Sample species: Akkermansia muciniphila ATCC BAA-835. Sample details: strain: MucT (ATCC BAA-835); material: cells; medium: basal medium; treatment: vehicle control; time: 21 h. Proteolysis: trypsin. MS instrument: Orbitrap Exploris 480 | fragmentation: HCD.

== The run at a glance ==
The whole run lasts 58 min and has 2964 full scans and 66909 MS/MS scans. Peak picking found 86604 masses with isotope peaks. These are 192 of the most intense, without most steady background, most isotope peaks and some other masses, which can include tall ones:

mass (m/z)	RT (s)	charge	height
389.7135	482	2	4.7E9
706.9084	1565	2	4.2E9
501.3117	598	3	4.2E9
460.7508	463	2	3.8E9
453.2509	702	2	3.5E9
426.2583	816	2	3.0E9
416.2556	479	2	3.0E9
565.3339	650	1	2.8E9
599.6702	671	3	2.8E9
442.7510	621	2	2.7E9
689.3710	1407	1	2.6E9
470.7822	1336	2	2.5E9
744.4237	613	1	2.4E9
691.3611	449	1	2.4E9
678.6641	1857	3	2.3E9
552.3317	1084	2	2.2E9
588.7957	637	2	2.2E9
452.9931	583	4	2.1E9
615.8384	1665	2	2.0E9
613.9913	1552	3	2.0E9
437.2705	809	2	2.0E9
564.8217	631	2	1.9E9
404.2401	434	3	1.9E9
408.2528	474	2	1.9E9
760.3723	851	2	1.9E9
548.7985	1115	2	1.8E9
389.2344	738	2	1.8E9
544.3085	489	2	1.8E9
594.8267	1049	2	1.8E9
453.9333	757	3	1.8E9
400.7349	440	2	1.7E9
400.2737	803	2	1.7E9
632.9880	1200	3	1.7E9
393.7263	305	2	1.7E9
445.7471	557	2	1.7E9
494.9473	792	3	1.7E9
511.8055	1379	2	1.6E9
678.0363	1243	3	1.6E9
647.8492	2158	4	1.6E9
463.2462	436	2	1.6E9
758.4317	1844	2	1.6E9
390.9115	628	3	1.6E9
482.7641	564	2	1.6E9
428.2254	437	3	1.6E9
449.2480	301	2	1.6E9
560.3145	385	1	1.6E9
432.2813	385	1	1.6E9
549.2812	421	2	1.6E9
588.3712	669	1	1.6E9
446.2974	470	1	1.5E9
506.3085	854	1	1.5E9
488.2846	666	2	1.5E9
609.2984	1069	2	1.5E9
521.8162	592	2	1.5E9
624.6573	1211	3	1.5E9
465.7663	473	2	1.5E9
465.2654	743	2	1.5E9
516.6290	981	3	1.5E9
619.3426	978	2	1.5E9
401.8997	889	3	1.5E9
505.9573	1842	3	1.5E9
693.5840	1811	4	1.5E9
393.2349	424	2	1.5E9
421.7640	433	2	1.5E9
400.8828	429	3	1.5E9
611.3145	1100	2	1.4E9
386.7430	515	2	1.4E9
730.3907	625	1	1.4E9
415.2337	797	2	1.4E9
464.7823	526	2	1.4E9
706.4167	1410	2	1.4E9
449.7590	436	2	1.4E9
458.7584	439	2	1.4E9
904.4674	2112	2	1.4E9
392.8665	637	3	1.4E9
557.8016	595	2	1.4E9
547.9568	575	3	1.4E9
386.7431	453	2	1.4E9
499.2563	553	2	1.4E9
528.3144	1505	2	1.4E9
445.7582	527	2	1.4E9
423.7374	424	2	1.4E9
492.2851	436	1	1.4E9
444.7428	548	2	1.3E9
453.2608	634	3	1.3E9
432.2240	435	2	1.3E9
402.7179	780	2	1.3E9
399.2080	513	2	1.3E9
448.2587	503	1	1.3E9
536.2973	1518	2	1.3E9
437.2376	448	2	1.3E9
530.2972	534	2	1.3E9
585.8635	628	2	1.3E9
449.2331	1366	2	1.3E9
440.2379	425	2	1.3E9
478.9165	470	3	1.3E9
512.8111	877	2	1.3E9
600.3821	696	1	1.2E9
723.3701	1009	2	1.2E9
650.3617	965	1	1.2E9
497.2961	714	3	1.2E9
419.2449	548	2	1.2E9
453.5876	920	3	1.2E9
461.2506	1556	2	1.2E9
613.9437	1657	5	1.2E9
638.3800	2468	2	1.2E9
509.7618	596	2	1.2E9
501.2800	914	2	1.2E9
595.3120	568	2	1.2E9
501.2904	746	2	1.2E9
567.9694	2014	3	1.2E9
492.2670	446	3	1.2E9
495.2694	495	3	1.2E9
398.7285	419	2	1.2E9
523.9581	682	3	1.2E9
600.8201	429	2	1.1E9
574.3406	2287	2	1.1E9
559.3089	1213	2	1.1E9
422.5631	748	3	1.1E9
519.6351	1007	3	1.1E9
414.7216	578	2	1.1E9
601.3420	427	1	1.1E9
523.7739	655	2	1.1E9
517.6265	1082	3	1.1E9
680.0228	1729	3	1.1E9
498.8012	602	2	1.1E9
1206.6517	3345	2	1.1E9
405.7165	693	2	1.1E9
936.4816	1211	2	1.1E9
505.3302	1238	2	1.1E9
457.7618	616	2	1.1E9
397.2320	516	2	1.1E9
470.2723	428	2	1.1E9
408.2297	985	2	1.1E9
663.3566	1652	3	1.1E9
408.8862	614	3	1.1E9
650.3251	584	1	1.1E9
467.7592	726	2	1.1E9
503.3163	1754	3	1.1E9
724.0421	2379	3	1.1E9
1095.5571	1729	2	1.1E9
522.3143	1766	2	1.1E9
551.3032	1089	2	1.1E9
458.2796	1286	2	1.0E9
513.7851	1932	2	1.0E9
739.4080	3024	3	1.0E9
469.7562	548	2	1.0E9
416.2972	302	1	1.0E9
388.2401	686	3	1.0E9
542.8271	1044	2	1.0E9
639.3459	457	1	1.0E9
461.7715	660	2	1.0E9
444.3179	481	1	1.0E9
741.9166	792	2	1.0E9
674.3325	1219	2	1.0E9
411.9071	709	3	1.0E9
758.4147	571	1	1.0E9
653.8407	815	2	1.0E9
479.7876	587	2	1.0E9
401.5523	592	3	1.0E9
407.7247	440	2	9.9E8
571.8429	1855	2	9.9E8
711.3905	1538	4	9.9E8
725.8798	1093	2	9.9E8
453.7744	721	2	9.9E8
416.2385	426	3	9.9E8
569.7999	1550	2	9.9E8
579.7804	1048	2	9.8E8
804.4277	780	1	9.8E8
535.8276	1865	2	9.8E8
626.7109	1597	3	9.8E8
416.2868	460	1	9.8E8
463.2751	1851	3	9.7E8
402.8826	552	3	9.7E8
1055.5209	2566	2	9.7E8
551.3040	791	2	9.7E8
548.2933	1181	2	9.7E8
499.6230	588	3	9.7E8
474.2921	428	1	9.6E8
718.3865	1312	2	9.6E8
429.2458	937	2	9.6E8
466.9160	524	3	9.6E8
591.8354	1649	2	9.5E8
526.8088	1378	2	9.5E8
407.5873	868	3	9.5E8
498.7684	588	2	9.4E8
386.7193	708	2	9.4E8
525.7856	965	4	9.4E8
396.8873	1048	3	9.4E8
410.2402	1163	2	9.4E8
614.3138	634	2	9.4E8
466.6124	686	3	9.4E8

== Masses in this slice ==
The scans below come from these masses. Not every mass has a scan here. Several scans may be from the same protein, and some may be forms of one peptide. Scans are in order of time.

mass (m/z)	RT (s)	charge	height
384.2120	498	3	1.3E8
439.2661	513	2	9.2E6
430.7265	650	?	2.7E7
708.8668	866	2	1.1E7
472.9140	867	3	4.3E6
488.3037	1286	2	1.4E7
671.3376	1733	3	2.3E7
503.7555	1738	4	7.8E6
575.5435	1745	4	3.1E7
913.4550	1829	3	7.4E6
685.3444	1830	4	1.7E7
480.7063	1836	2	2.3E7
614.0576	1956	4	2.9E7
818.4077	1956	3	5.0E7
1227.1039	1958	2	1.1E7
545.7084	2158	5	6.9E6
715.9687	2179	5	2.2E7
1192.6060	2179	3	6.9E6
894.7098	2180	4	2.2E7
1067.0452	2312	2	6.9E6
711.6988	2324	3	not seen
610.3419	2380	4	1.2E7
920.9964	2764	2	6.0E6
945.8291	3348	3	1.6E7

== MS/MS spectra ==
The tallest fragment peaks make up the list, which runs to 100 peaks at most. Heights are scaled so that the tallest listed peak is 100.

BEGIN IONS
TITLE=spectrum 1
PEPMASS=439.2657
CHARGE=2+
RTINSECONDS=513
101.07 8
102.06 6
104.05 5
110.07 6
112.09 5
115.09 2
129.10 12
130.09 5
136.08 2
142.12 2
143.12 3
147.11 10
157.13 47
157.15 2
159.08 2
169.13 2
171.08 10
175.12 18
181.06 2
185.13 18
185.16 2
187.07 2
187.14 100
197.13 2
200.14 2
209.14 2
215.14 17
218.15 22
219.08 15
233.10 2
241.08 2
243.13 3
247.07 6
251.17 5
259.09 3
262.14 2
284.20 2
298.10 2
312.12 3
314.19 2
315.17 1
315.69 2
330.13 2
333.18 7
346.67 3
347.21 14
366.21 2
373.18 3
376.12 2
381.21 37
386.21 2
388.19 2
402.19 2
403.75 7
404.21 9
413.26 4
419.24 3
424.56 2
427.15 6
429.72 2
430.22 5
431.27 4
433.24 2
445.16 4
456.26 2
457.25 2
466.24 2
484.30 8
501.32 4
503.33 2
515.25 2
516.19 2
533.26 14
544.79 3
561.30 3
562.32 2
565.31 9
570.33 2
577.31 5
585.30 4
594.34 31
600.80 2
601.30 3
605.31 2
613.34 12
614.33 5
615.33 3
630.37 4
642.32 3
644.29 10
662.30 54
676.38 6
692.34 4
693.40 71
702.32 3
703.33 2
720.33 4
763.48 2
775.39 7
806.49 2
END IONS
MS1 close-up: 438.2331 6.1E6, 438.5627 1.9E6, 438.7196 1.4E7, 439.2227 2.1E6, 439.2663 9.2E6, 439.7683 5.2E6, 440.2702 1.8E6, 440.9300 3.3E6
Annotation:
147.11	y1+ +K
431.27	y3+ +RQ
594.34	y4+ +Y
693.40	y5+ +V
347.21	y5++
806.49	y6+ +I
403.75	y6++
185.13	b2+ +AI
284.20	b3+ +V
366.21	b6++ +YRQ
129.10	y1-H2O+
130.09	y1-NH3+
577.31	y4-NH3+
676.38	y5-NH3+
157.13	a2+
419.24	int(VYR)
101.07	Imm-Q
112.09	Imm-R-NH3
136.08	Imm-Y
Putative peptide: AIVYRQK
Probability correct: 98%
Source protein: Pyruvate, phosphate dikinase (Amuc_1974, B2UNS1)
Another precursor seems to contribute: TLEEADAK [z=2] - b2+ 215.14, y2+ 218.15, y3+ 333.18, y5+ 533.26, y6+ 662.30, y7+ 775.39

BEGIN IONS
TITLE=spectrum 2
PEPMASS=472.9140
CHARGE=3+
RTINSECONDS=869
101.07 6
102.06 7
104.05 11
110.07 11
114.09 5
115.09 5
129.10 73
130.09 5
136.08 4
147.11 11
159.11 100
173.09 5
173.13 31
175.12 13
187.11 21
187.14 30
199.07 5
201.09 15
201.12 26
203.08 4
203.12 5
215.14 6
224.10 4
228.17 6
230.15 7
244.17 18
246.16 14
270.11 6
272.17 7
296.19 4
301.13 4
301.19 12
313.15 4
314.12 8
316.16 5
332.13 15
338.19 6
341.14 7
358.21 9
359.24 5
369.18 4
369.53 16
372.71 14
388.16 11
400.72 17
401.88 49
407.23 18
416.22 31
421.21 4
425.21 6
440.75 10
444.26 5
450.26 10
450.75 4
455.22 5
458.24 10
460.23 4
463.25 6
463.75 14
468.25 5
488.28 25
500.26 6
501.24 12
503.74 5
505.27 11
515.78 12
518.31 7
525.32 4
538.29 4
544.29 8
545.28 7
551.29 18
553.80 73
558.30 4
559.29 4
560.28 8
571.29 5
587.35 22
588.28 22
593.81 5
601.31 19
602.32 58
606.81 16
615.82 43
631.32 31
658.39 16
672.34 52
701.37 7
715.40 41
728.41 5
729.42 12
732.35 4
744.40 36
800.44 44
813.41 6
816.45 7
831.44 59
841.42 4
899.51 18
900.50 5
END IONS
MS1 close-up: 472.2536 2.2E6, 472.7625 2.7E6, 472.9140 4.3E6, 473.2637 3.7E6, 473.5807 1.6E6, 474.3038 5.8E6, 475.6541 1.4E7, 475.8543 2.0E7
Annotation:
175.12	y1+ +R
272.17	y2+ +P
500.26	y4+ +NN
601.31	y5+ +T
672.34	y6+ +A
800.44	y7+ +K
400.72	y7++
899.51	y8+ +V
450.26	y8++
515.78	y9++ +M
551.29	y10++ +A
615.82	y11++ +E
187.11	b2+ +SV
606.81	y11-H2O++
369.18	b4-H2O+
159.11	a2+
301.19	int(KAT)
314.12	int(EAM-H2O)
332.13	int(EAM)
102.06	Imm-E
104.05	Imm-M
Putative peptide: SVEAMVKATNNPR
Probability correct: 99%
Source protein: Pyruvate, phosphate dikinase (Amuc_1974, B2UNS1)
Another precursor seems to contribute: ESAAVELAR [z=2] - y2+ 246.16, y4+ 488.28, y5+ 587.35, y6+ 658.39, y7+ 729.42, y8+ 816.45

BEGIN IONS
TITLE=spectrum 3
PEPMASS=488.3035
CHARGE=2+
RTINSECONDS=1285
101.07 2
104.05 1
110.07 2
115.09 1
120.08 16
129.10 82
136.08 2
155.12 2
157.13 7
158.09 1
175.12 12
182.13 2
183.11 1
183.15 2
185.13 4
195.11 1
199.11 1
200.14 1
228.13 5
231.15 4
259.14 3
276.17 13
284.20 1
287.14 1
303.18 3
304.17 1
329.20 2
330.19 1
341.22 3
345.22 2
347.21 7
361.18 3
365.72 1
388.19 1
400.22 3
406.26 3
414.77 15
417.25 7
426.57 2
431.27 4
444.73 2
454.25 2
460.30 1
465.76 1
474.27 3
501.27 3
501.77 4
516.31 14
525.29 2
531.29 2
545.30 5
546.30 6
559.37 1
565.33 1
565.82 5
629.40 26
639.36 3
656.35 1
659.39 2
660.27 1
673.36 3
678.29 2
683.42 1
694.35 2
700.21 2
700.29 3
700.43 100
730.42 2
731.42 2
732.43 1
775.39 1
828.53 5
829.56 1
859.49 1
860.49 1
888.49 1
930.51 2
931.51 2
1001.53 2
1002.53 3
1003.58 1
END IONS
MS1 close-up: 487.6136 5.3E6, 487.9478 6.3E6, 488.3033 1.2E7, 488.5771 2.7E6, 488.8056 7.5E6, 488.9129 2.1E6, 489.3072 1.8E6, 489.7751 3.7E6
Annotation:
175.12	y1+ +R
417.25	y3+ +LE
516.31	y4+ +V
629.40	y5+ +L
700.43	y6+ +A
828.53	y7+ +K
414.77	y7++
276.17	b2+ +FK
347.21	b3+ +A
158.09	y1-NH3+
287.14	y2-NH3+
400.22	y3-NH3+
406.26	y7-NH3++
259.14	b2-NH3+
329.20	b3-H2O+
200.14	int(KA)
120.08	Imm-F
Putative peptide: FKALVLER
Probability correct: 99%
Source protein: Pyruvate, phosphate dikinase (Amuc_1974, B2UNS1)
Another precursor seems to contribute: ALFKAAEALDKAGR [z=3] - b2+ 185.13, y3+ 303.18, y4+ 431.27, y5+ 546.30, y6+ 659.39, y7+ 730.42, y9+ 930.51, y10+ 1001.53

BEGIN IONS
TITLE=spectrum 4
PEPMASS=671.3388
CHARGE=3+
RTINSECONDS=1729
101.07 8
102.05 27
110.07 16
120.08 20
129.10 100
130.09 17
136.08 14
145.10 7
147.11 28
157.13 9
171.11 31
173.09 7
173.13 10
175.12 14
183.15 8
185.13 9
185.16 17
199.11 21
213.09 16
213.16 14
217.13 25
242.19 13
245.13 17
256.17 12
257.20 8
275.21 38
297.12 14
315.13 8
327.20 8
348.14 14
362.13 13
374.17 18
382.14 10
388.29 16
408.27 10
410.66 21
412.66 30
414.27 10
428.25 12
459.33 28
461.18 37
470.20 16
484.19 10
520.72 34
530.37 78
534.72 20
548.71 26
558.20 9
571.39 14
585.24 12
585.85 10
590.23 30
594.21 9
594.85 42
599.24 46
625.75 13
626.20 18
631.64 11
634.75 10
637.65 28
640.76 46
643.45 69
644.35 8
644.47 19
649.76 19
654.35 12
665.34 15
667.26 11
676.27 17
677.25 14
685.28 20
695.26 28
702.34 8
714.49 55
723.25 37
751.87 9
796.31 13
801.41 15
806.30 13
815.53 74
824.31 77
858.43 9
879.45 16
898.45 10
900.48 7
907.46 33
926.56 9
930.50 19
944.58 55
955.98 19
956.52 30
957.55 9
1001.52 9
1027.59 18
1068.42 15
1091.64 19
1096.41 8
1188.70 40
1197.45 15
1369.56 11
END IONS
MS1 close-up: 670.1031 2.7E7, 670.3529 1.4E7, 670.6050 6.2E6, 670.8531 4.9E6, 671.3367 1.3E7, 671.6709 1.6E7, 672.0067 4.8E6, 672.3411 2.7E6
Annotation:
147.11	y1+ +K
275.21	y2+ +K
388.29	y3+ +I
459.33	y4+ +A
530.37	y5+ +A
643.45	y6+ +I
714.49	y7+ +A
815.53	y8+ +T
408.27	y8++
944.58	y9+ +E
1091.64	y10+ +F
1188.70	y11+ +P
594.85	y11++
907.46	y16++
955.98	y17++ +P
637.65	y17+++
199.11	b2+ +TP
558.20	b5+ +DED
695.26	b6+ +H
348.14	b6++
824.31	b7+ +E
412.66	b7++
461.18	b8++ +P
1068.42	b9+ +F
534.72	b9++
599.24	b10++ +E
649.76	b11++ +T
1369.56	b12+ +A
685.28	b12++
129.10	y1-H2O+
130.09	y1-NH3+
257.20	y2-H2O+
926.56	y9-H2O+
585.85	y11-H2O++
898.45	y16-H2O++
677.25	b6-H2O+
806.30	b7-H2O+
590.23	b10-H2O++
640.76	b11-H2O++
676.27	b12-H2O++
171.11	a2+
796.31	a7+
665.34	p-H2O+++
145.10	int(TA-CO)
157.13	int(AI-CO)
173.09	int(TA)
185.13	int(AI)
213.09	int(PD)
217.13	int(PF-CO)
242.19	int(IK)
245.13	int(PF)
256.17	int(AIA)
327.20	int(AIAA)
374.17	int(EPF)
382.14	int(EDH)
594.21	int(PDEDH)
723.25	int(PDEDHE)
102.05	Imm-E
110.07	Imm-H
120.08	Imm-F
Putative peptide: TPDEDHEPFETAIAAIKK
Probability correct: 99%
Source protein: Pyruvate, phosphate dikinase (Amuc_1974, B2UNS1)

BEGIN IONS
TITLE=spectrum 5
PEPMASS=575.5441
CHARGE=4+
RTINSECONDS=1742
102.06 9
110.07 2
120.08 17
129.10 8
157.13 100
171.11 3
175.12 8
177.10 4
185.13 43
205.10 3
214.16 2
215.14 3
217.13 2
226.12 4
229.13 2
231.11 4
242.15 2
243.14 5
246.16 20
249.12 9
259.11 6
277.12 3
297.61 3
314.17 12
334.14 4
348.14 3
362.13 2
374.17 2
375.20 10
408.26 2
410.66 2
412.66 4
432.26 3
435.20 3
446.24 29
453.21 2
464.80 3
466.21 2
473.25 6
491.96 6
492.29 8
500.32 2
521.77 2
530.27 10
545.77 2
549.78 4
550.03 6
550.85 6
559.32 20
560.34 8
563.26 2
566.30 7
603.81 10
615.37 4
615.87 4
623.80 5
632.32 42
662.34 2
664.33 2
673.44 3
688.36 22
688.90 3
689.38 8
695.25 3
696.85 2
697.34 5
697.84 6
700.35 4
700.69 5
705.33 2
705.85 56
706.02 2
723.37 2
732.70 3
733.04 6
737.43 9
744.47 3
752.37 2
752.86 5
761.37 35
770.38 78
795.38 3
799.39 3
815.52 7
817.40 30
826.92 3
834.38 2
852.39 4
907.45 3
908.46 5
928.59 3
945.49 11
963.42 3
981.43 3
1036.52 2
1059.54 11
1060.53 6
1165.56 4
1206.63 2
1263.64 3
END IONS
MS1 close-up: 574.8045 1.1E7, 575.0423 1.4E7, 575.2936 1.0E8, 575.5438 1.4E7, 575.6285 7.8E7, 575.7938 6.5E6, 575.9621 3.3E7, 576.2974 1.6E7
Annotation:
175.12	y1+ +R
432.26	y3+ +KE
673.44	y5+ +IK
744.47	y6+ +A
815.52	y7+ +A
408.26	y7++
928.59	y8+ +I
464.80	y8++
500.32	y9++ +A
550.85	y10++ +T
615.37	y11++ +E
688.90	y12++ +F
737.43	y13++ +P
491.96	y13+++
700.35	y18+++
732.70	y19+++ +P
549.78	y19++++
348.14	b6++
412.66	b7++ +E
171.11	a2+
102.06	Imm-E
110.07	Imm-H
120.08	Imm-F
492.29	y13+++ 13C
550.03	y19++++ 13C
615.87	y11++ 13C
733.04	y19+++ 13C
Putative peptide: TPDEDHEPFETAIAAIKKER with an M+2 precursor
Probability correct: 90%
Source protein: Pyruvate, phosphate dikinase (Amuc_1974, B2UNS1)

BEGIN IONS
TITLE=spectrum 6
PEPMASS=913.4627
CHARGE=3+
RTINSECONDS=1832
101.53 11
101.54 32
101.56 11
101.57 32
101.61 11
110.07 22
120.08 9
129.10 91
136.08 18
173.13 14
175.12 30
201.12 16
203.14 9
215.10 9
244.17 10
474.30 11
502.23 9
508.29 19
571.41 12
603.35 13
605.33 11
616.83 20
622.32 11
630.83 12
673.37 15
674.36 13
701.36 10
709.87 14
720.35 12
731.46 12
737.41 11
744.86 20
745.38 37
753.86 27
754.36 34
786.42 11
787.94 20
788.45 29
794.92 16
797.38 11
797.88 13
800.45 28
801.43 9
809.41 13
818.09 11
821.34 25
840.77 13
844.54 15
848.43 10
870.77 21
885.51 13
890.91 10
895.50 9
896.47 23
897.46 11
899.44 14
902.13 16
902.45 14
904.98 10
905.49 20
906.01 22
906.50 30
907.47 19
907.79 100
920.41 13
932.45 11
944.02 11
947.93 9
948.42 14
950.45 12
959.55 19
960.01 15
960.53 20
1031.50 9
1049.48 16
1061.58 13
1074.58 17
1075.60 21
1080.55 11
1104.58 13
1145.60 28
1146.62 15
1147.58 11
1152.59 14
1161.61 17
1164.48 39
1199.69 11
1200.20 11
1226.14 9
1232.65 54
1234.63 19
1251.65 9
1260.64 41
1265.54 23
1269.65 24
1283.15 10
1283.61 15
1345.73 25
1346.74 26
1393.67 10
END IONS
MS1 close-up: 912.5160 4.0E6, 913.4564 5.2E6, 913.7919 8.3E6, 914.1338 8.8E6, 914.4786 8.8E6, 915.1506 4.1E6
Annotation:
175.12	y1+ +R
474.30	y4+ +LVS
603.35	y5+ +E
959.55	y8+ +DLK
1074.58	y9+ +D
1145.60	y10+ +A
1232.65	y11+ +S
616.83	y11++
1345.73	y12+ +L
673.37	y12++
737.41	y13++ +K
787.94	y14++ +T
821.34	b7+
920.41	b8+ +V
1164.48	b10+ +ED
1265.54	b11+ +T
753.86	b13++ +KL
797.38	b14++ +S
947.93	b17++ +ADD
744.86	b13-H2O++
907.79	p-NH3+++
120.08	Imm-F
754.36	b13++ 13C
788.45	y14++ 13C
797.88	b14++ 13C
948.42	b17++ 13C
1346.74	y12+ 13C
Putative peptide: ERFGSEDVEDTKLSADDLKELVSR
Probability correct: 90%
Source protein: Pyruvate, phosphate dikinase (Amuc_1974, B2UNS1)

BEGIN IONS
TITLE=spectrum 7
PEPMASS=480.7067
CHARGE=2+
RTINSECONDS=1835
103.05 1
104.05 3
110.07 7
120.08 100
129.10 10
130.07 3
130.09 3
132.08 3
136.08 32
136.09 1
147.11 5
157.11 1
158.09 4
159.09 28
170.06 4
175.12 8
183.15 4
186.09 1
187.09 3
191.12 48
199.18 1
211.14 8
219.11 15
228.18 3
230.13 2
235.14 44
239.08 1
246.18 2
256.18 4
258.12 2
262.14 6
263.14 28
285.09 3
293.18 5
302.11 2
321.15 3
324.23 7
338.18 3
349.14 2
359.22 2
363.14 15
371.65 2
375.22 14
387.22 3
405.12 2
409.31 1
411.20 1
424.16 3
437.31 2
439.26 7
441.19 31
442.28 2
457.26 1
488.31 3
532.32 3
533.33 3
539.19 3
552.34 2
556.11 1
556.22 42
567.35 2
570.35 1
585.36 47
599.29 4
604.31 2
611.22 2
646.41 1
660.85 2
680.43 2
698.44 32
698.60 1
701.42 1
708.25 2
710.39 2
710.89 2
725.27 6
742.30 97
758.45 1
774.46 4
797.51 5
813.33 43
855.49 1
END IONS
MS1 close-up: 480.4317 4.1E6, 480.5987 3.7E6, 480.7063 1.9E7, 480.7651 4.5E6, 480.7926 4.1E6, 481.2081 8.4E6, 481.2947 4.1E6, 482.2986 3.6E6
Annotation:
175.12	y1+ +R
338.18	y2+ +Y
441.19	y3+ +C
556.22	y4+ +D
742.30	y5+ +W
371.65	y5++
813.33	y6+ +A
219.11	b2+ +FA
157.11	y1-H2O+
158.09	y1-NH3+
321.15	y2-NH3+
424.16	y3-NH3+
539.19	y4-NH3+
725.27	y5-NH3+
363.14	y5-NH3++
191.12	a2+
230.13	int(AW-CO)
258.12	int(AW)
302.11	int(WD)
405.12	int(WDC)
120.08	Imm-F
136.08	Imm-Y
159.09	Imm-W
Putative peptide: FAWDCYR
Probability correct: 99%
Source protein: Pyruvate, phosphate dikinase (Amuc_1974, B2UNS1)
Another precursor seems to contribute: YVIPIIDK [z=2] - y1+ 147.11, y2+ 262.14, b2+ 263.14, y3+ 375.22, y4+ 488.31, y5+ 585.36, y6+ 698.44, y7+ 797.51

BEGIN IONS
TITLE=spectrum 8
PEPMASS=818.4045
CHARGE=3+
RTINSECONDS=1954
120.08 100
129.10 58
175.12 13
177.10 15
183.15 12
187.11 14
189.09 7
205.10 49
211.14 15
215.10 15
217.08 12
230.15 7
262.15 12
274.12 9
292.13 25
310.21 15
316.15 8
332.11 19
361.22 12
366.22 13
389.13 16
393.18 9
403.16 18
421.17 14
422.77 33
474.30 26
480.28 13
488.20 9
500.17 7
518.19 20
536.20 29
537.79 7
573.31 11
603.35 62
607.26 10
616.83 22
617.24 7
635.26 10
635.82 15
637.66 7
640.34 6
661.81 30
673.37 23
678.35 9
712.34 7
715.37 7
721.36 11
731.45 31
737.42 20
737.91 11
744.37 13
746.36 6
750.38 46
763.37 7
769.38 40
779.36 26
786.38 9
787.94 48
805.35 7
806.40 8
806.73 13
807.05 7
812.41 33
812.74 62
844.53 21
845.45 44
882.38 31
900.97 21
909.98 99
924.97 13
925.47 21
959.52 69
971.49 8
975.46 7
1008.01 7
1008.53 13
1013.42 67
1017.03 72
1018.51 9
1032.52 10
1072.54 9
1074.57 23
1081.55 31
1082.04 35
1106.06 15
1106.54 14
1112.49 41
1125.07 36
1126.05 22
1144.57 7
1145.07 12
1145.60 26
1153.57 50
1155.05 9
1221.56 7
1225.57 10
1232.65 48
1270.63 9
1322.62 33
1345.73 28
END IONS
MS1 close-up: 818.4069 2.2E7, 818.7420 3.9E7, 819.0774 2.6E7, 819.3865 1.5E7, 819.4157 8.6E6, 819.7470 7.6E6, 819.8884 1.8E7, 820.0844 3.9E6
Against scan 6, this peptide measures about 285.17 Da lighter. Recurring here: that scan's y5+, y9+, y11+, y11++, y12+, y12++, y13++ and y14++. Moved by the same mass, divided by the ion's charge: that scan's b17++ to 805.35 (b15++ here).
Annotation:
175.12	y1+ +R
262.15	y2+ +S
361.22	y3+ +V
474.30	y4+ +L
603.35	y5+ +E
731.45	y6+ +K
366.22	y6++
844.53	y7+ +L
422.77	y7++
480.28	y8++ +D
1074.57	y9+ +D
537.79	y9++
573.31	y10++ +A
1232.65	y11+ +S
616.83	y11++
1345.73	y12+ +L
673.37	y12++
737.42	y13++ +K
787.94	y14++ +T
845.45	y15++ +D
909.98	y16++ +E
959.52	y17++ +V
1017.03	y18++ +D
1081.55	y19++ +E
721.36	y19+++
1125.07	y20++ +S
750.38	y20+++
1153.57	y21++ +G
769.38	y21+++
205.10	b2+ +FG
292.13	b3+ +S
421.17	b4+ +E
536.20	b5+ +D
635.26	b6+ +V
1221.56	b11+
805.35	b15++
900.97	y16-H2O++
1008.01	y18-H2O++
1072.54	y19-H2O++
1144.57	y21-H2O++
1145.07	y21-NH3++
274.12	b3-H2O+
403.16	b4-H2O+
518.19	b5-H2O+
177.10	a2+
393.18	a4+
812.41	p-H2O+++
812.74	p-NH3+++
187.11	int(VS)
230.15	int(TK)
332.11	int(SED)
389.13	int(GSED)
120.08	Imm-F
Putative peptide: FGSEDVEDTKLSADDLKELVSR
Probability correct: 99%
Source protein: Pyruvate, phosphate dikinase (Amuc_1974, B2UNS1)
Another precursor seems to contribute: DVTPLVMCPTEYNR [z=2] - b2+ 215.10, b3+ 316.15, y6+ 779.36, y7+ 882.38, y8+ 1013.42, y9+ 1112.49, y10+ 1225.57, y11+ 1322.62

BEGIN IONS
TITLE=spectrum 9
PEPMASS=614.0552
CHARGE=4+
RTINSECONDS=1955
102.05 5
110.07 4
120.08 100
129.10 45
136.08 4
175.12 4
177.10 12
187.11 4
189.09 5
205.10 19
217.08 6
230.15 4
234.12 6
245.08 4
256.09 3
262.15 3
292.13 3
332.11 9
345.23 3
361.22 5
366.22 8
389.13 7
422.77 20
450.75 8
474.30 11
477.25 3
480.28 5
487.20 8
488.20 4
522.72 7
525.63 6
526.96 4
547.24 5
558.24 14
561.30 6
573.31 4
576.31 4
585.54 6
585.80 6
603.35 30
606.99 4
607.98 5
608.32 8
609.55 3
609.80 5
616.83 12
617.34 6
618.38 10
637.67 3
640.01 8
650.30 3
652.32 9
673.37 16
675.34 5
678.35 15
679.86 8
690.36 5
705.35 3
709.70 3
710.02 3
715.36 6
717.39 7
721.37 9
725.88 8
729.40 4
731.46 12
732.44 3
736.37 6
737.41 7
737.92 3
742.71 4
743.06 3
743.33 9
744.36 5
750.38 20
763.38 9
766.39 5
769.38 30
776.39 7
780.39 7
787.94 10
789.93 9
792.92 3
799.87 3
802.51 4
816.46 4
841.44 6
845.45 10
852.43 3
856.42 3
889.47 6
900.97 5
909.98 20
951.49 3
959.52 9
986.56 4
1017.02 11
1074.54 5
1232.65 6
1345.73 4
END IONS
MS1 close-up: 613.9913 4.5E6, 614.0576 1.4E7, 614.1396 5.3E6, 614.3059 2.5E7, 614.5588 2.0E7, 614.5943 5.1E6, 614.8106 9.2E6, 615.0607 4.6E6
The same neutral mass as scan 8, at another charge and at about the same time. Recurring here: scan 8's y14++, y15++, y16++, y17++, y18++, y19+++, y20+++ and y21+++.
Annotation:
175.12	y1+ +R
262.15	y2+ +S
361.22	y3+ +V
474.30	y4+ +L
603.35	y5+ +E
366.22	y6++ +K
422.77	y7++ +L
480.28	y8++ +D
573.31	y10++ +AD
1232.65	y11+ +S
616.83	y11++
1345.73	y12+ +L
673.37	y12++
787.94	y14++ +TK
525.63	y14+++
845.45	y15++ +D
909.98	y16++ +E
606.99	y16+++
959.52	y17++ +V
640.01	y17+++
1017.02	y18++ +D
678.35	y18+++
721.37	y19+++ +E
750.38	y20+++ +S
769.38	y21+++ +G
205.10	b2+ +FG
292.13	b3+ +S
608.32	y11-NH3++
900.97	y16-H2O++
177.10	a2+
609.55	p-H2O++++
609.80	p-NH3++++
187.11	int(VS)
189.09	int(SE-CO)
217.08	int(SE)
230.15	int(TK)
245.08	int(ED)
332.11	int(SED)
389.13	int(GSED)
102.05	Imm-E
120.08	Imm-F
Putative peptide: FGSEDVEDTKLSADDLKELVSR
Probability correct: 99%
Source protein: Pyruvate, phosphate dikinase (Amuc_1974, B2UNS1)
Another precursor seems to contribute: NFKAEVYVLTKEEGGR [z=3] - y6+ 675.34, y7+ 776.39, b7+ 852.43, y8+ 889.47, b8+ 951.49

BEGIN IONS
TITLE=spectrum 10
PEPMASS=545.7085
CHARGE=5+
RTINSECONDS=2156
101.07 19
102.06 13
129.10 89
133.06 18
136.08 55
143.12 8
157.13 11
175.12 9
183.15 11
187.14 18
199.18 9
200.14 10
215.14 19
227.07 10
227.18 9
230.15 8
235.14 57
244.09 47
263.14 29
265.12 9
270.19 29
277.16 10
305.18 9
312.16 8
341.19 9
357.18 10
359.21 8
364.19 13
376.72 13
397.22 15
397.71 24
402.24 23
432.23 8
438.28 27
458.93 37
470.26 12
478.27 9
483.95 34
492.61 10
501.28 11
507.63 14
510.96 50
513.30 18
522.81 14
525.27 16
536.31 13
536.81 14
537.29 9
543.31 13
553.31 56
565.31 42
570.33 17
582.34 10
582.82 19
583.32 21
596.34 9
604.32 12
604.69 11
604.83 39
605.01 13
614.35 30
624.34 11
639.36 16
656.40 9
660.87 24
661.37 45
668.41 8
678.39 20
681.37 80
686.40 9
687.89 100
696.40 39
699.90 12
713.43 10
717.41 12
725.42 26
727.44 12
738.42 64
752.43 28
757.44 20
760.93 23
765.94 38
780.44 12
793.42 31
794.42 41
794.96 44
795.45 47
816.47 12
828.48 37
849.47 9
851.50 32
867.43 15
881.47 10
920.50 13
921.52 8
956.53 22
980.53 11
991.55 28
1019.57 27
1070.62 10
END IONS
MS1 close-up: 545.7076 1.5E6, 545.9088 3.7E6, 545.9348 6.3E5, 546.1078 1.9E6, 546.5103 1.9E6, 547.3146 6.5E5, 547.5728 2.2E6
Annotation:
305.18	y3+ +SAK
582.82	y10++
639.36	y11++ +I
687.89	y12++ +P
458.93	y12+++
738.42	y13++ +T
492.61	y13+++
794.96	y14++ +L
851.50	y15++ +L
270.19	b2+ +RI
438.28	b4+ +PA
553.31	b5+ +D
277.16	b5++
681.37	b6+ +Q
341.19	b6++
780.44	b7+ +V
129.10	y1-H2O+
200.14	y2-H2O+
175.12	b3-H2O++
357.18	int(DQL)
470.26	int(DQLL)
101.07	Imm-Q
102.06	Imm-E
583.32	y10++ 13C
Putative peptide: RIPADQVDQLLTPIFDREAIKSAK
Probability correct: 99%
Source protein: Pyruvate, phosphate dikinase (Amuc_1974, B2UNS1)

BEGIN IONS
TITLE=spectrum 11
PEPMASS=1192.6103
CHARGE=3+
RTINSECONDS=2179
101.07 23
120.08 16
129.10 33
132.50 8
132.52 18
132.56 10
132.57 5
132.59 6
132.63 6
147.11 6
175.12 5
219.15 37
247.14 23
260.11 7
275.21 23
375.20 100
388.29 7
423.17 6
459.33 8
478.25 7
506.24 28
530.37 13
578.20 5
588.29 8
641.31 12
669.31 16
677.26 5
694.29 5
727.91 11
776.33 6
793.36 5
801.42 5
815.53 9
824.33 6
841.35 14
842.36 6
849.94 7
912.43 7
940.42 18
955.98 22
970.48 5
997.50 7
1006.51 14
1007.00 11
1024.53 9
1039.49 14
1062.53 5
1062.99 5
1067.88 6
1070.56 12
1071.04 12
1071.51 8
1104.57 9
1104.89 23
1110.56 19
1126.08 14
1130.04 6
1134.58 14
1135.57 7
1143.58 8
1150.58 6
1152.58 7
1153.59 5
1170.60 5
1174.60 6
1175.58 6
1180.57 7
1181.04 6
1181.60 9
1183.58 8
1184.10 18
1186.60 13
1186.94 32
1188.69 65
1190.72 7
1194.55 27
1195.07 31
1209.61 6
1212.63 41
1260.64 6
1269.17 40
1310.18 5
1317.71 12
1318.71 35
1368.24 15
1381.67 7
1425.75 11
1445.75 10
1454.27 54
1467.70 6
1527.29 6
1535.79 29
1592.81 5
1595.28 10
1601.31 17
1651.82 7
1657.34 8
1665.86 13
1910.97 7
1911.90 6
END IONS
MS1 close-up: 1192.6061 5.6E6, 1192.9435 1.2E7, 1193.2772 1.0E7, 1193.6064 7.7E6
Relative to scan 4, the neutral mass is about 1563.81 Da heavier. Shared peaks include that scan's y1+, y2+, y3+, y4+, y5+, y8+, y11+ and y17++. Moved by the same mass, divided by the ion's charge: that scan's b6++ to 1130.04 (b20++ here), b7++ to 1194.55 (b21++ here).
Annotation:
147.11	y1+ +K
275.21	y2+ +K
388.29	y3+ +I
459.33	y4+ +A
530.37	y5+ +A
815.53	y8+ +TAI
1188.69	y11+ +PFE
727.91	y13++ +HE
849.94	y15++ +ED
1910.97	y17+ +PD
955.98	y17++
1006.51	y18++ +T
1070.56	y19++ +K
1134.58	y20++ +Q
1212.63	y22++ +GV
1269.17	y23++ +L
1318.71	y24++ +V
1368.24	y25++ +V
1425.75	y26++ +D
1454.27	y27++ +G
1535.79	y28++ +Y
1601.31	y29++ +M
1067.88	y29+++
1110.56	y30+++ +Q
1143.58	y31+++ +V
247.14	b2+ +FV
375.20	b3+ +Q
506.24	b4+ +M
669.31	b5+ +Y
841.35	b7+ +GD
940.42	b8+ +V
1039.49	b9+ +V
1152.58	b10+ +L
1209.61	b11+ +G
1665.86	b15+
1130.04	b20++
1194.55	b21++ +E
129.10	y1-H2O+
997.50	y18-H2O++
1126.08	y20-NH3++
1260.64	y23-NH3++
1310.18	y24-NH3++
1445.75	y27-NH3++
1527.29	y28-NH3++
1592.81	y29-NH3++
824.33	b7-NH3+
219.15	a2+
478.25	a4+
641.31	a5+
912.43	a8+
1181.60	a11+
1186.60	p-H2O+++
1186.94	p-NH3+++
260.11	int(QM)
423.17	int(QMY)
101.07	Imm-Q
120.08	Imm-F
Putative peptide: FVQMYGDVVLGVQKTPDEDHEPFETAIAAIKK
Probability correct: 99%
Source protein: Pyruvate, phosphate dikinase (Amuc_1974, B2UNS1)

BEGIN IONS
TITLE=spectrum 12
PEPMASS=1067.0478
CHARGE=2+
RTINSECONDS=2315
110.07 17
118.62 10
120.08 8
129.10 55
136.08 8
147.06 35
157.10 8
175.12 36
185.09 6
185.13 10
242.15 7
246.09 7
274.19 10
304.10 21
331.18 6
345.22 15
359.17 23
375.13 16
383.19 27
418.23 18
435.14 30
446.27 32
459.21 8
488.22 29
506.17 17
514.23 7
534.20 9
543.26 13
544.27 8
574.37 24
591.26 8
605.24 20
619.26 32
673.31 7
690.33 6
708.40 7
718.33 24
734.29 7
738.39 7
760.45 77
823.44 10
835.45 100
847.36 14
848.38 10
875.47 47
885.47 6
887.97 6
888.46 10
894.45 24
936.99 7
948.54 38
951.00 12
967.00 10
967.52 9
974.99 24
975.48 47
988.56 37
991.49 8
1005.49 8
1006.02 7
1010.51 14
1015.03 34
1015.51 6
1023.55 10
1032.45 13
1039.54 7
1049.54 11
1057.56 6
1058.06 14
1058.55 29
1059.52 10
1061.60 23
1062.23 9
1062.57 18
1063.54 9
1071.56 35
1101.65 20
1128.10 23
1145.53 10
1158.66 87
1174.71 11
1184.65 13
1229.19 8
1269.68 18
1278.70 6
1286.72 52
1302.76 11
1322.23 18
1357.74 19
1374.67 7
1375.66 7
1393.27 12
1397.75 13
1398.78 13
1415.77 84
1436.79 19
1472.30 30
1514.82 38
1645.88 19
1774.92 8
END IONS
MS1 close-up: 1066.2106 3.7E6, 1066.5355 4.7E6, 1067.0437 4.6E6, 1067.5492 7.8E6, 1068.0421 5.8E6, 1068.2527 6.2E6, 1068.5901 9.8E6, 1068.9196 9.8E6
Annotation:
175.12	y1+ +R
274.19	y2+ +V
345.22	y3+ +A
446.27	y4+ +T
574.37	y5+ +K
760.45	y6+ +W
875.47	y7+ +D
988.56	y8+ +I
1101.65	y9+ +L
1158.66	y10+ +G
1286.72	y11+ +Q
1415.77	y12+ +E
708.40	y12++
1514.82	y13+ +V
1645.88	y14+ +M
823.44	y14++
1774.92	y15+ +E
887.97	y15++
974.99	y16++ +C[Propionamide]
1010.51	y17++ +A
185.13	b2+ +IA
359.17	b3+ +C[Propionamide]
488.22	b4+ +E
619.26	b5+ +M
718.33	b6+ +V
847.36	b7+ +E
1032.45	b9+ +QG
1145.53	b10+ +L
1269.68	y11-NH3+
1397.75	y12-H2O+
331.18	a3+
591.26	a5+
690.33	a6+
1058.06	p-H2O++
246.09	int(AC[Propionamide])
304.10	int(C[Propionamide]E)
375.13	int(AC[Propionamide]E)
435.14	int(C[Propionamide]EM)
506.17	int(AC[Propionamide]EM)
534.20	int(C[Propionamide]EMV)
1058.55	p-H2O++ 13C
Putative peptide: IAC[Propionamide]EMVEQGLIDWKTAVR
Probability correct: 90%
Source protein: Pyruvate, phosphate dikinase (Amuc_1974, B2UNS1)

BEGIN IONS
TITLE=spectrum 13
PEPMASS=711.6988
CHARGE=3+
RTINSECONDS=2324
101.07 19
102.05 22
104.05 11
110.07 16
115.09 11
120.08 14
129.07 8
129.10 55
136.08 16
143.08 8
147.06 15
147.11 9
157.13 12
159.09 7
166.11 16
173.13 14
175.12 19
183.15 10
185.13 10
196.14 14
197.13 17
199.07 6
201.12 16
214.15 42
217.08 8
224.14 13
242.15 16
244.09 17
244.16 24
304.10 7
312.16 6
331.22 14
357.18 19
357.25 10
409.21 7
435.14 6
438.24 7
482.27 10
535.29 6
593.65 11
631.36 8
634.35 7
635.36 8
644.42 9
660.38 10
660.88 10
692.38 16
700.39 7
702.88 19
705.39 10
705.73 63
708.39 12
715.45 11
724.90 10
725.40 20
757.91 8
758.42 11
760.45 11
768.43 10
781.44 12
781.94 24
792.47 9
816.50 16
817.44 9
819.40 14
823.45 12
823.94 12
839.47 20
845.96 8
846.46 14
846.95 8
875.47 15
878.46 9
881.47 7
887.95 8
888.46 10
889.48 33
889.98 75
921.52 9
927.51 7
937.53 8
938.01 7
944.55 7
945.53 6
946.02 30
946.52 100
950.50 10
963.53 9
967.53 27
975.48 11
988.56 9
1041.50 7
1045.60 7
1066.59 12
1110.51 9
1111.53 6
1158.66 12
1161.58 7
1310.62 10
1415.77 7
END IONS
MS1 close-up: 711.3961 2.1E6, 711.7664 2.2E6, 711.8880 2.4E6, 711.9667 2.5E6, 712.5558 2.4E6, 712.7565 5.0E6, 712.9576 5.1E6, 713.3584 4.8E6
Annotation:
175.12	y1+ +R
760.45	y6+
875.47	y7+ +D
438.24	y7++
988.56	y8+ +I
1158.66	y10+ +GL
1415.77	y12+ +EQ
708.39	y12++
757.91	y13++ +V
823.45	y14++ +M
887.95	y15++ +E
185.13	b2+ +IA
635.36	y11-NH3++
157.13	a2+
101.07	Imm-Q
102.05	Imm-E
104.05	Imm-M
159.09	Imm-W
888.46	y15++ 13C
Putative peptide: IAC[Propionamide]EMVEQGLIDWKTAVR
Probability correct: 40%
Source protein: Pyruvate, phosphate dikinase (Amuc_1974, B2UNS1), if the peptide is right

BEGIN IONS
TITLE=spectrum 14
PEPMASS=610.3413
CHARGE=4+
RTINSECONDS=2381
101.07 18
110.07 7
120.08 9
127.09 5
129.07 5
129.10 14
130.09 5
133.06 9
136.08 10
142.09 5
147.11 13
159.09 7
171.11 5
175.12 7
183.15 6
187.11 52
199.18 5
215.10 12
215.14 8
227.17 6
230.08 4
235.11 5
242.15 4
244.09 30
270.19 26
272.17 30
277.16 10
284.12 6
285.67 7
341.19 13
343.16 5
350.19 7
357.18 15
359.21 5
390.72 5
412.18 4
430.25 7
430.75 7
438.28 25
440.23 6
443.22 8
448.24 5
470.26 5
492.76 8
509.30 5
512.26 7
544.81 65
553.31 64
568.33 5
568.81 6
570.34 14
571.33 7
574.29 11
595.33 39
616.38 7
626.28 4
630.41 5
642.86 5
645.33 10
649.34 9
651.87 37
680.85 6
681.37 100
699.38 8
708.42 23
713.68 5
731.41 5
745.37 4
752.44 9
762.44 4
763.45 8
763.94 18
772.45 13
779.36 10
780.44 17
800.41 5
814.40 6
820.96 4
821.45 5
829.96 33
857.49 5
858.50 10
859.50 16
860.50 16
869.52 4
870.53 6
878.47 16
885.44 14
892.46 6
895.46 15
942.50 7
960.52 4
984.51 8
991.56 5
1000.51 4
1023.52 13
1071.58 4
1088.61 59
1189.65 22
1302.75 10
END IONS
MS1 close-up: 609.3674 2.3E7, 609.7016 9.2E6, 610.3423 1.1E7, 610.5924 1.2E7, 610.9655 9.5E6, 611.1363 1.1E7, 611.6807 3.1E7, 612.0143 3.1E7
Relative to scan 10, the neutral mass is about 286.17 Da lighter. The peaks in common include that scan's b2+, b4+, b5+, b5++, b6+, b6++ and b7+. Shifted by that mass, divided by the ion's charge: that scan's y12++ to 544.81 (y9++ here), y13++ to 595.33 (y10++ here), y14++ to 651.87 (y11++ here), y15++ to 708.42 (y12++ here).
Annotation:
147.11	y1+ +K
616.38	y5+
731.41	y6+ +D
878.47	y7+ +F
991.56	y8+ +I
1088.61	y9+ +P
544.81	y9++
1189.65	y10+ +T
595.33	y10++
1302.75	y11+ +L
651.87	y11++
708.42	y12++ +L
772.45	y13++ +Q
829.96	y14++ +D
270.19	b2+ +RI
438.28	b4+ +PA
553.31	b5+ +D
277.16	b5++
681.37	b6+ +Q
341.19	b6++
780.44	b7+ +V
390.72	b7++
895.46	b8+ +D
448.24	b8++
1023.52	b9+ +Q
512.26	b9++
568.81	b10++ +L
129.10	y1-H2O+
130.09	y1-NH3+
1071.58	y9-NH3+
642.86	y11-H2O++
763.45	y13-H2O++
763.94	y13-NH3++
820.96	y14-H2O++
821.45	y14-NH3++
127.09	b2-NH3++
175.12	b3-H2O++
752.44	a7+
187.11	int(VD-CO)
199.18	int(LL-CO)
215.10	int(VD)
215.14	int(LT)
227.17	int(LL)
242.15	int(QL)
244.09	int(DQ)
284.12	int(PAD)
343.16	int(DQV)
357.18	int(DQL)
412.18	int(PADQ)
470.26	int(DQLL)
626.28	int(PADQVD)
101.07	Imm-Q
120.08	Imm-F
Putative peptide: RIPADQVDQLLTPIFDREAIK
Probability correct: 99%
Source protein: Pyruvate, phosphate dikinase (Amuc_1974, B2UNS1)

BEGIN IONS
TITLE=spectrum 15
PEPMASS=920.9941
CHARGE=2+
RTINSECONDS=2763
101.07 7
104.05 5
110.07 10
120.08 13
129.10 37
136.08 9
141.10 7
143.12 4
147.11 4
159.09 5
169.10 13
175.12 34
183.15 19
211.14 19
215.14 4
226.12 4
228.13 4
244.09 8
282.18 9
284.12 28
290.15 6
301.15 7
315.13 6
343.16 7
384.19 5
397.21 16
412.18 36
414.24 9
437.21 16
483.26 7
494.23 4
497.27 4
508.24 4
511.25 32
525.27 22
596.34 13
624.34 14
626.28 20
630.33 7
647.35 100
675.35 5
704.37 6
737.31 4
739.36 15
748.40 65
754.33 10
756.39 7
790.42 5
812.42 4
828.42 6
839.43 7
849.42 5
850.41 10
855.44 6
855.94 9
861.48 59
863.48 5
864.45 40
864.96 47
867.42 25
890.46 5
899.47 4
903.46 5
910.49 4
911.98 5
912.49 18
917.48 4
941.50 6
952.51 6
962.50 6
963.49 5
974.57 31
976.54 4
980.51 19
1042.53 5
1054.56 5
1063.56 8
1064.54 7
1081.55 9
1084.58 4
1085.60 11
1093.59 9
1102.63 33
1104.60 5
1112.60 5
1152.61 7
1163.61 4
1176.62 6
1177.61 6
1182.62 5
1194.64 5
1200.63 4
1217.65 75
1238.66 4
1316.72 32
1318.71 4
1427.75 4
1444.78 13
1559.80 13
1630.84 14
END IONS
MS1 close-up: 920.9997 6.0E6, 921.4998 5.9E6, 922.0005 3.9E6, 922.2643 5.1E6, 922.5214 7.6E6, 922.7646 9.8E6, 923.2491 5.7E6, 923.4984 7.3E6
Annotation:
175.12	y1+ +R
290.15	y2+ +D
437.21	y3+ +F
647.35	y5+ +PI
748.40	y6+ +T
861.48	y7+ +L
974.57	y8+ +L
1102.63	y9+ +Q
1217.65	y10+ +D
1316.72	y11+ +V
1444.78	y12+ +Q
1559.80	y13+ +D
1630.84	y14+ +A
864.45	y15++ +P
211.14	b2+ +IP
282.18	b3+ +A
397.21	b4+ +D
525.27	b5+ +Q
624.34	b6+ +V
739.36	b7+ +D
867.42	b8+ +Q
980.51	b9+ +L
1093.59	b10+ +L
1194.64	b11+ +T
630.33	y5-NH3+
1085.60	y9-NH3+
1200.63	y10-NH3+
1427.75	y12-NH3+
855.44	y15-H2O++
855.94	y15-NH3++
508.24	b5-NH3+
849.42	b8-H2O+
962.50	b9-H2O+
963.49	b9-NH3+
1176.62	b11-H2O+
1177.61	b11-NH3+
183.15	a2+
596.34	a6+
839.43	a8+
952.51	a9+
911.98	p-H2O++
912.49	p-NH3++
141.10	int(PA-CO)
169.10	int(PA)
215.14	int(LT)
228.13	int(QV)
244.09	int(DQ)
284.12	int(PAD)
315.13	int(ADQ)
343.16	int(DQV)
412.18	int(PADQ)
511.25	int(PADQV)
626.28	int(PADQVD)
101.07	Imm-Q
120.08	Imm-F
864.96	y15++ 13C
Putative peptide: IPADQVDQLLTPIFDR
Probability correct: 99%
Source protein: Pyruvate, phosphate dikinase (Amuc_1974, B2UNS1)

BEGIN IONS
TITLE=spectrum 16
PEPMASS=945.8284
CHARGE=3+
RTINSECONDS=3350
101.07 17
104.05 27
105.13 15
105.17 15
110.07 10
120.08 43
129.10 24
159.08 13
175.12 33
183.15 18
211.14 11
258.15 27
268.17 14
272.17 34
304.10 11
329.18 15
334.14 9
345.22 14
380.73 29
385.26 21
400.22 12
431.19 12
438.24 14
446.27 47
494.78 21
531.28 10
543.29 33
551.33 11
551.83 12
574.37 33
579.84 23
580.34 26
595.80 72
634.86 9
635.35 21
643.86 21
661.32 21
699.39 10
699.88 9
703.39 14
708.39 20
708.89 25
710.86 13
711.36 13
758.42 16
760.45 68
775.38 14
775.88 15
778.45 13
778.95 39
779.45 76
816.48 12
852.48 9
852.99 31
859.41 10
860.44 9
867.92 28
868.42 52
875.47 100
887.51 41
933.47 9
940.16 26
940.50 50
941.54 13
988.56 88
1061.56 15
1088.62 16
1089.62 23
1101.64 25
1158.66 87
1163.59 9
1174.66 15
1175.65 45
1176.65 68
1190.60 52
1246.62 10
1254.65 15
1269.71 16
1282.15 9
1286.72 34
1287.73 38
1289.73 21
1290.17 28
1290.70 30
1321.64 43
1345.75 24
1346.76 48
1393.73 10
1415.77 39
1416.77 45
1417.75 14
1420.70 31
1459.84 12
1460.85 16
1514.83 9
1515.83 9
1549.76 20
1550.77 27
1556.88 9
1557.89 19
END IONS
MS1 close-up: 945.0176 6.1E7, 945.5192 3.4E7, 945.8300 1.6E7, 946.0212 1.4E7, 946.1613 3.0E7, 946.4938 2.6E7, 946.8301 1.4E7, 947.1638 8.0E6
Relative to scan 12, the neutral mass is about 702.38 Da heavier. Recurring here: scan 12's y7+, y8+, y9+, y10+, y11+, y12+, y12++ and y13+. Shifted by that mass: that scan's b2+ to 887.51 (b9+ here), b3+ to 1061.56 (b10+ here), b4+ to 1190.60 (b11+ here), b5+ to 1321.64 (b12+ here), b6+ to 1420.70 (b13+ here).
Annotation:
175.12	y1+ +R
345.22	y3+ +AV
446.27	y4+ +T
574.37	y5+ +K
760.45	y6+ +W
380.73	y6++
875.47	y7+ +D
438.24	y7++
988.56	y8+ +I
494.78	y8++
1101.64	y9+ +L
551.33	y9++
1158.66	y10+ +G
579.84	y10++
1286.72	y11+ +Q
643.86	y11++
1415.77	y12+ +E
708.39	y12++
1514.83	y13+ +V
159.08	b2+ +TG
258.15	b3+ +V
329.18	b4+ +A
400.22	b5+ +A
703.39	b7+ +FR
816.48	b8+ +I
887.51	b9+ +A
1061.56	b10+ +C[Propionamide]
531.28	b10++
1190.60	b11+ +E
595.80	b11++
1321.64	b12+ +M
661.32	b12++
1420.70	b13+ +V
710.86	b13++
1549.76	b14+ +E
775.38	b14++
867.92	b16++ +QG
634.86	y11-H2O++
635.35	y11-NH3++
699.39	y12-H2O++
699.88	y12-NH3++
859.41	b16-NH3++
304.10	int(C[Propionamide]E)
543.29	int(IDWK)
101.07	Imm-Q
104.05	Imm-M
120.08	Imm-F
551.83	y9++ 13C
580.34	y10++ 13C
708.89	y12++ 13C
711.36	b13++ 13C
775.88	b14++ 13C
868.42	b16++ 13C
1287.73	y11+ 13C
1416.77	y12+ 13C
1515.83	y13+ 13C
1550.77	b14+ 13C
Putative peptide: TGVAAFRIAC[Propionamide]EMVEQGLIDWKTAVR
Probability correct: 90%
Source protein: Pyruvate, phosphate dikinase (Amuc_1974, B2UNS1)

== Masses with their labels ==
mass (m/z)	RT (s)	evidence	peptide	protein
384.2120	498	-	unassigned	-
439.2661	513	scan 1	AIVYRQK	Pyruvate, phosphate dikinase (B2UNS1)
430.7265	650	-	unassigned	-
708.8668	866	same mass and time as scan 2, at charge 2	SVEAMVKATNNPR	Pyruvate, phosphate dikinase (B2UNS1)
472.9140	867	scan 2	SVEAMVKATNNPR	Pyruvate, phosphate dikinase (B2UNS1)
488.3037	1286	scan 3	FKALVLER	Pyruvate, phosphate dikinase (B2UNS1)
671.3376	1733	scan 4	TPDEDHEPFETAIAAIKK	Pyruvate, phosphate dikinase (B2UNS1)
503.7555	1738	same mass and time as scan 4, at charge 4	TPDEDHEPFETAIAAIKK	Pyruvate, phosphate dikinase (B2UNS1)
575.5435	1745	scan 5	TPDEDHEPFETAIAAIKKER with an M+2 precursor	Pyruvate, phosphate dikinase (B2UNS1)
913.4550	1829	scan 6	ERFGSEDVEDTKLSADDLKELVSR	Pyruvate, phosphate dikinase (B2UNS1)
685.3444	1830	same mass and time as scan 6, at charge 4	ERFGSEDVEDTKLSADDLKELVSR	Pyruvate, phosphate dikinase (B2UNS1)
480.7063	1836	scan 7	FAWDCYR	Pyruvate, phosphate dikinase (B2UNS1)
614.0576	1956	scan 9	FGSEDVEDTKLSADDLKELVSR	Pyruvate, phosphate dikinase (B2UNS1)
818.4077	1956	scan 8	FGSEDVEDTKLSADDLKELVSR	Pyruvate, phosphate dikinase (B2UNS1)
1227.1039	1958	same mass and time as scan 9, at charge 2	FGSEDVEDTKLSADDLKELVSR	Pyruvate, phosphate dikinase (B2UNS1)
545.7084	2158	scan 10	RIPADQVDQLLTPIFDREAIKSAK	Pyruvate, phosphate dikinase (B2UNS1)
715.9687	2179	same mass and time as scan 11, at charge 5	FVQMYGDVVLGVQKTPDEDHEPFETAIAAIKK	Pyruvate, phosphate dikinase (B2UNS1)
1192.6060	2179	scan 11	FVQMYGDVVLGVQKTPDEDHEPFETAIAAIKK	Pyruvate, phosphate dikinase (B2UNS1)
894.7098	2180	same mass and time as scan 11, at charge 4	FVQMYGDVVLGVQKTPDEDHEPFETAIAAIKK	Pyruvate, phosphate dikinase (B2UNS1)
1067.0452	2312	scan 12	IAC[Propionamide]EMVEQGLIDWKTAVR	Pyruvate, phosphate dikinase (B2UNS1)
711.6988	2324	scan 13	IAC[Propionamide]EMVEQGLIDWKTAVR (only a guess)	Pyruvate, phosphate dikinase (B2UNS1), if the peptide is right
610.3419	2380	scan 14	RIPADQVDQLLTPIFDREAIK	Pyruvate, phosphate dikinase (B2UNS1)
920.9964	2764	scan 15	IPADQVDQLLTPIFDR	Pyruvate, phosphate dikinase (B2UNS1)
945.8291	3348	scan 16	TGVAAFRIAC[Propionamide]EMVEQGLIDWKTAVR	Pyruvate, phosphate dikinase (B2UNS1)

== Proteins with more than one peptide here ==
- Scans 1, 2, 3, 4, 5, 6, 7, 8, 9, 10, 11, 12, 14, 15 and 16: 14 peptides of Pyruvate, phosphate dikinase (Amuc_1974, B2UNS1). These scans cover residues 131-150, 152-215, 244-250 and 366-414 of its 914 residues. Scan 13 may belong here too.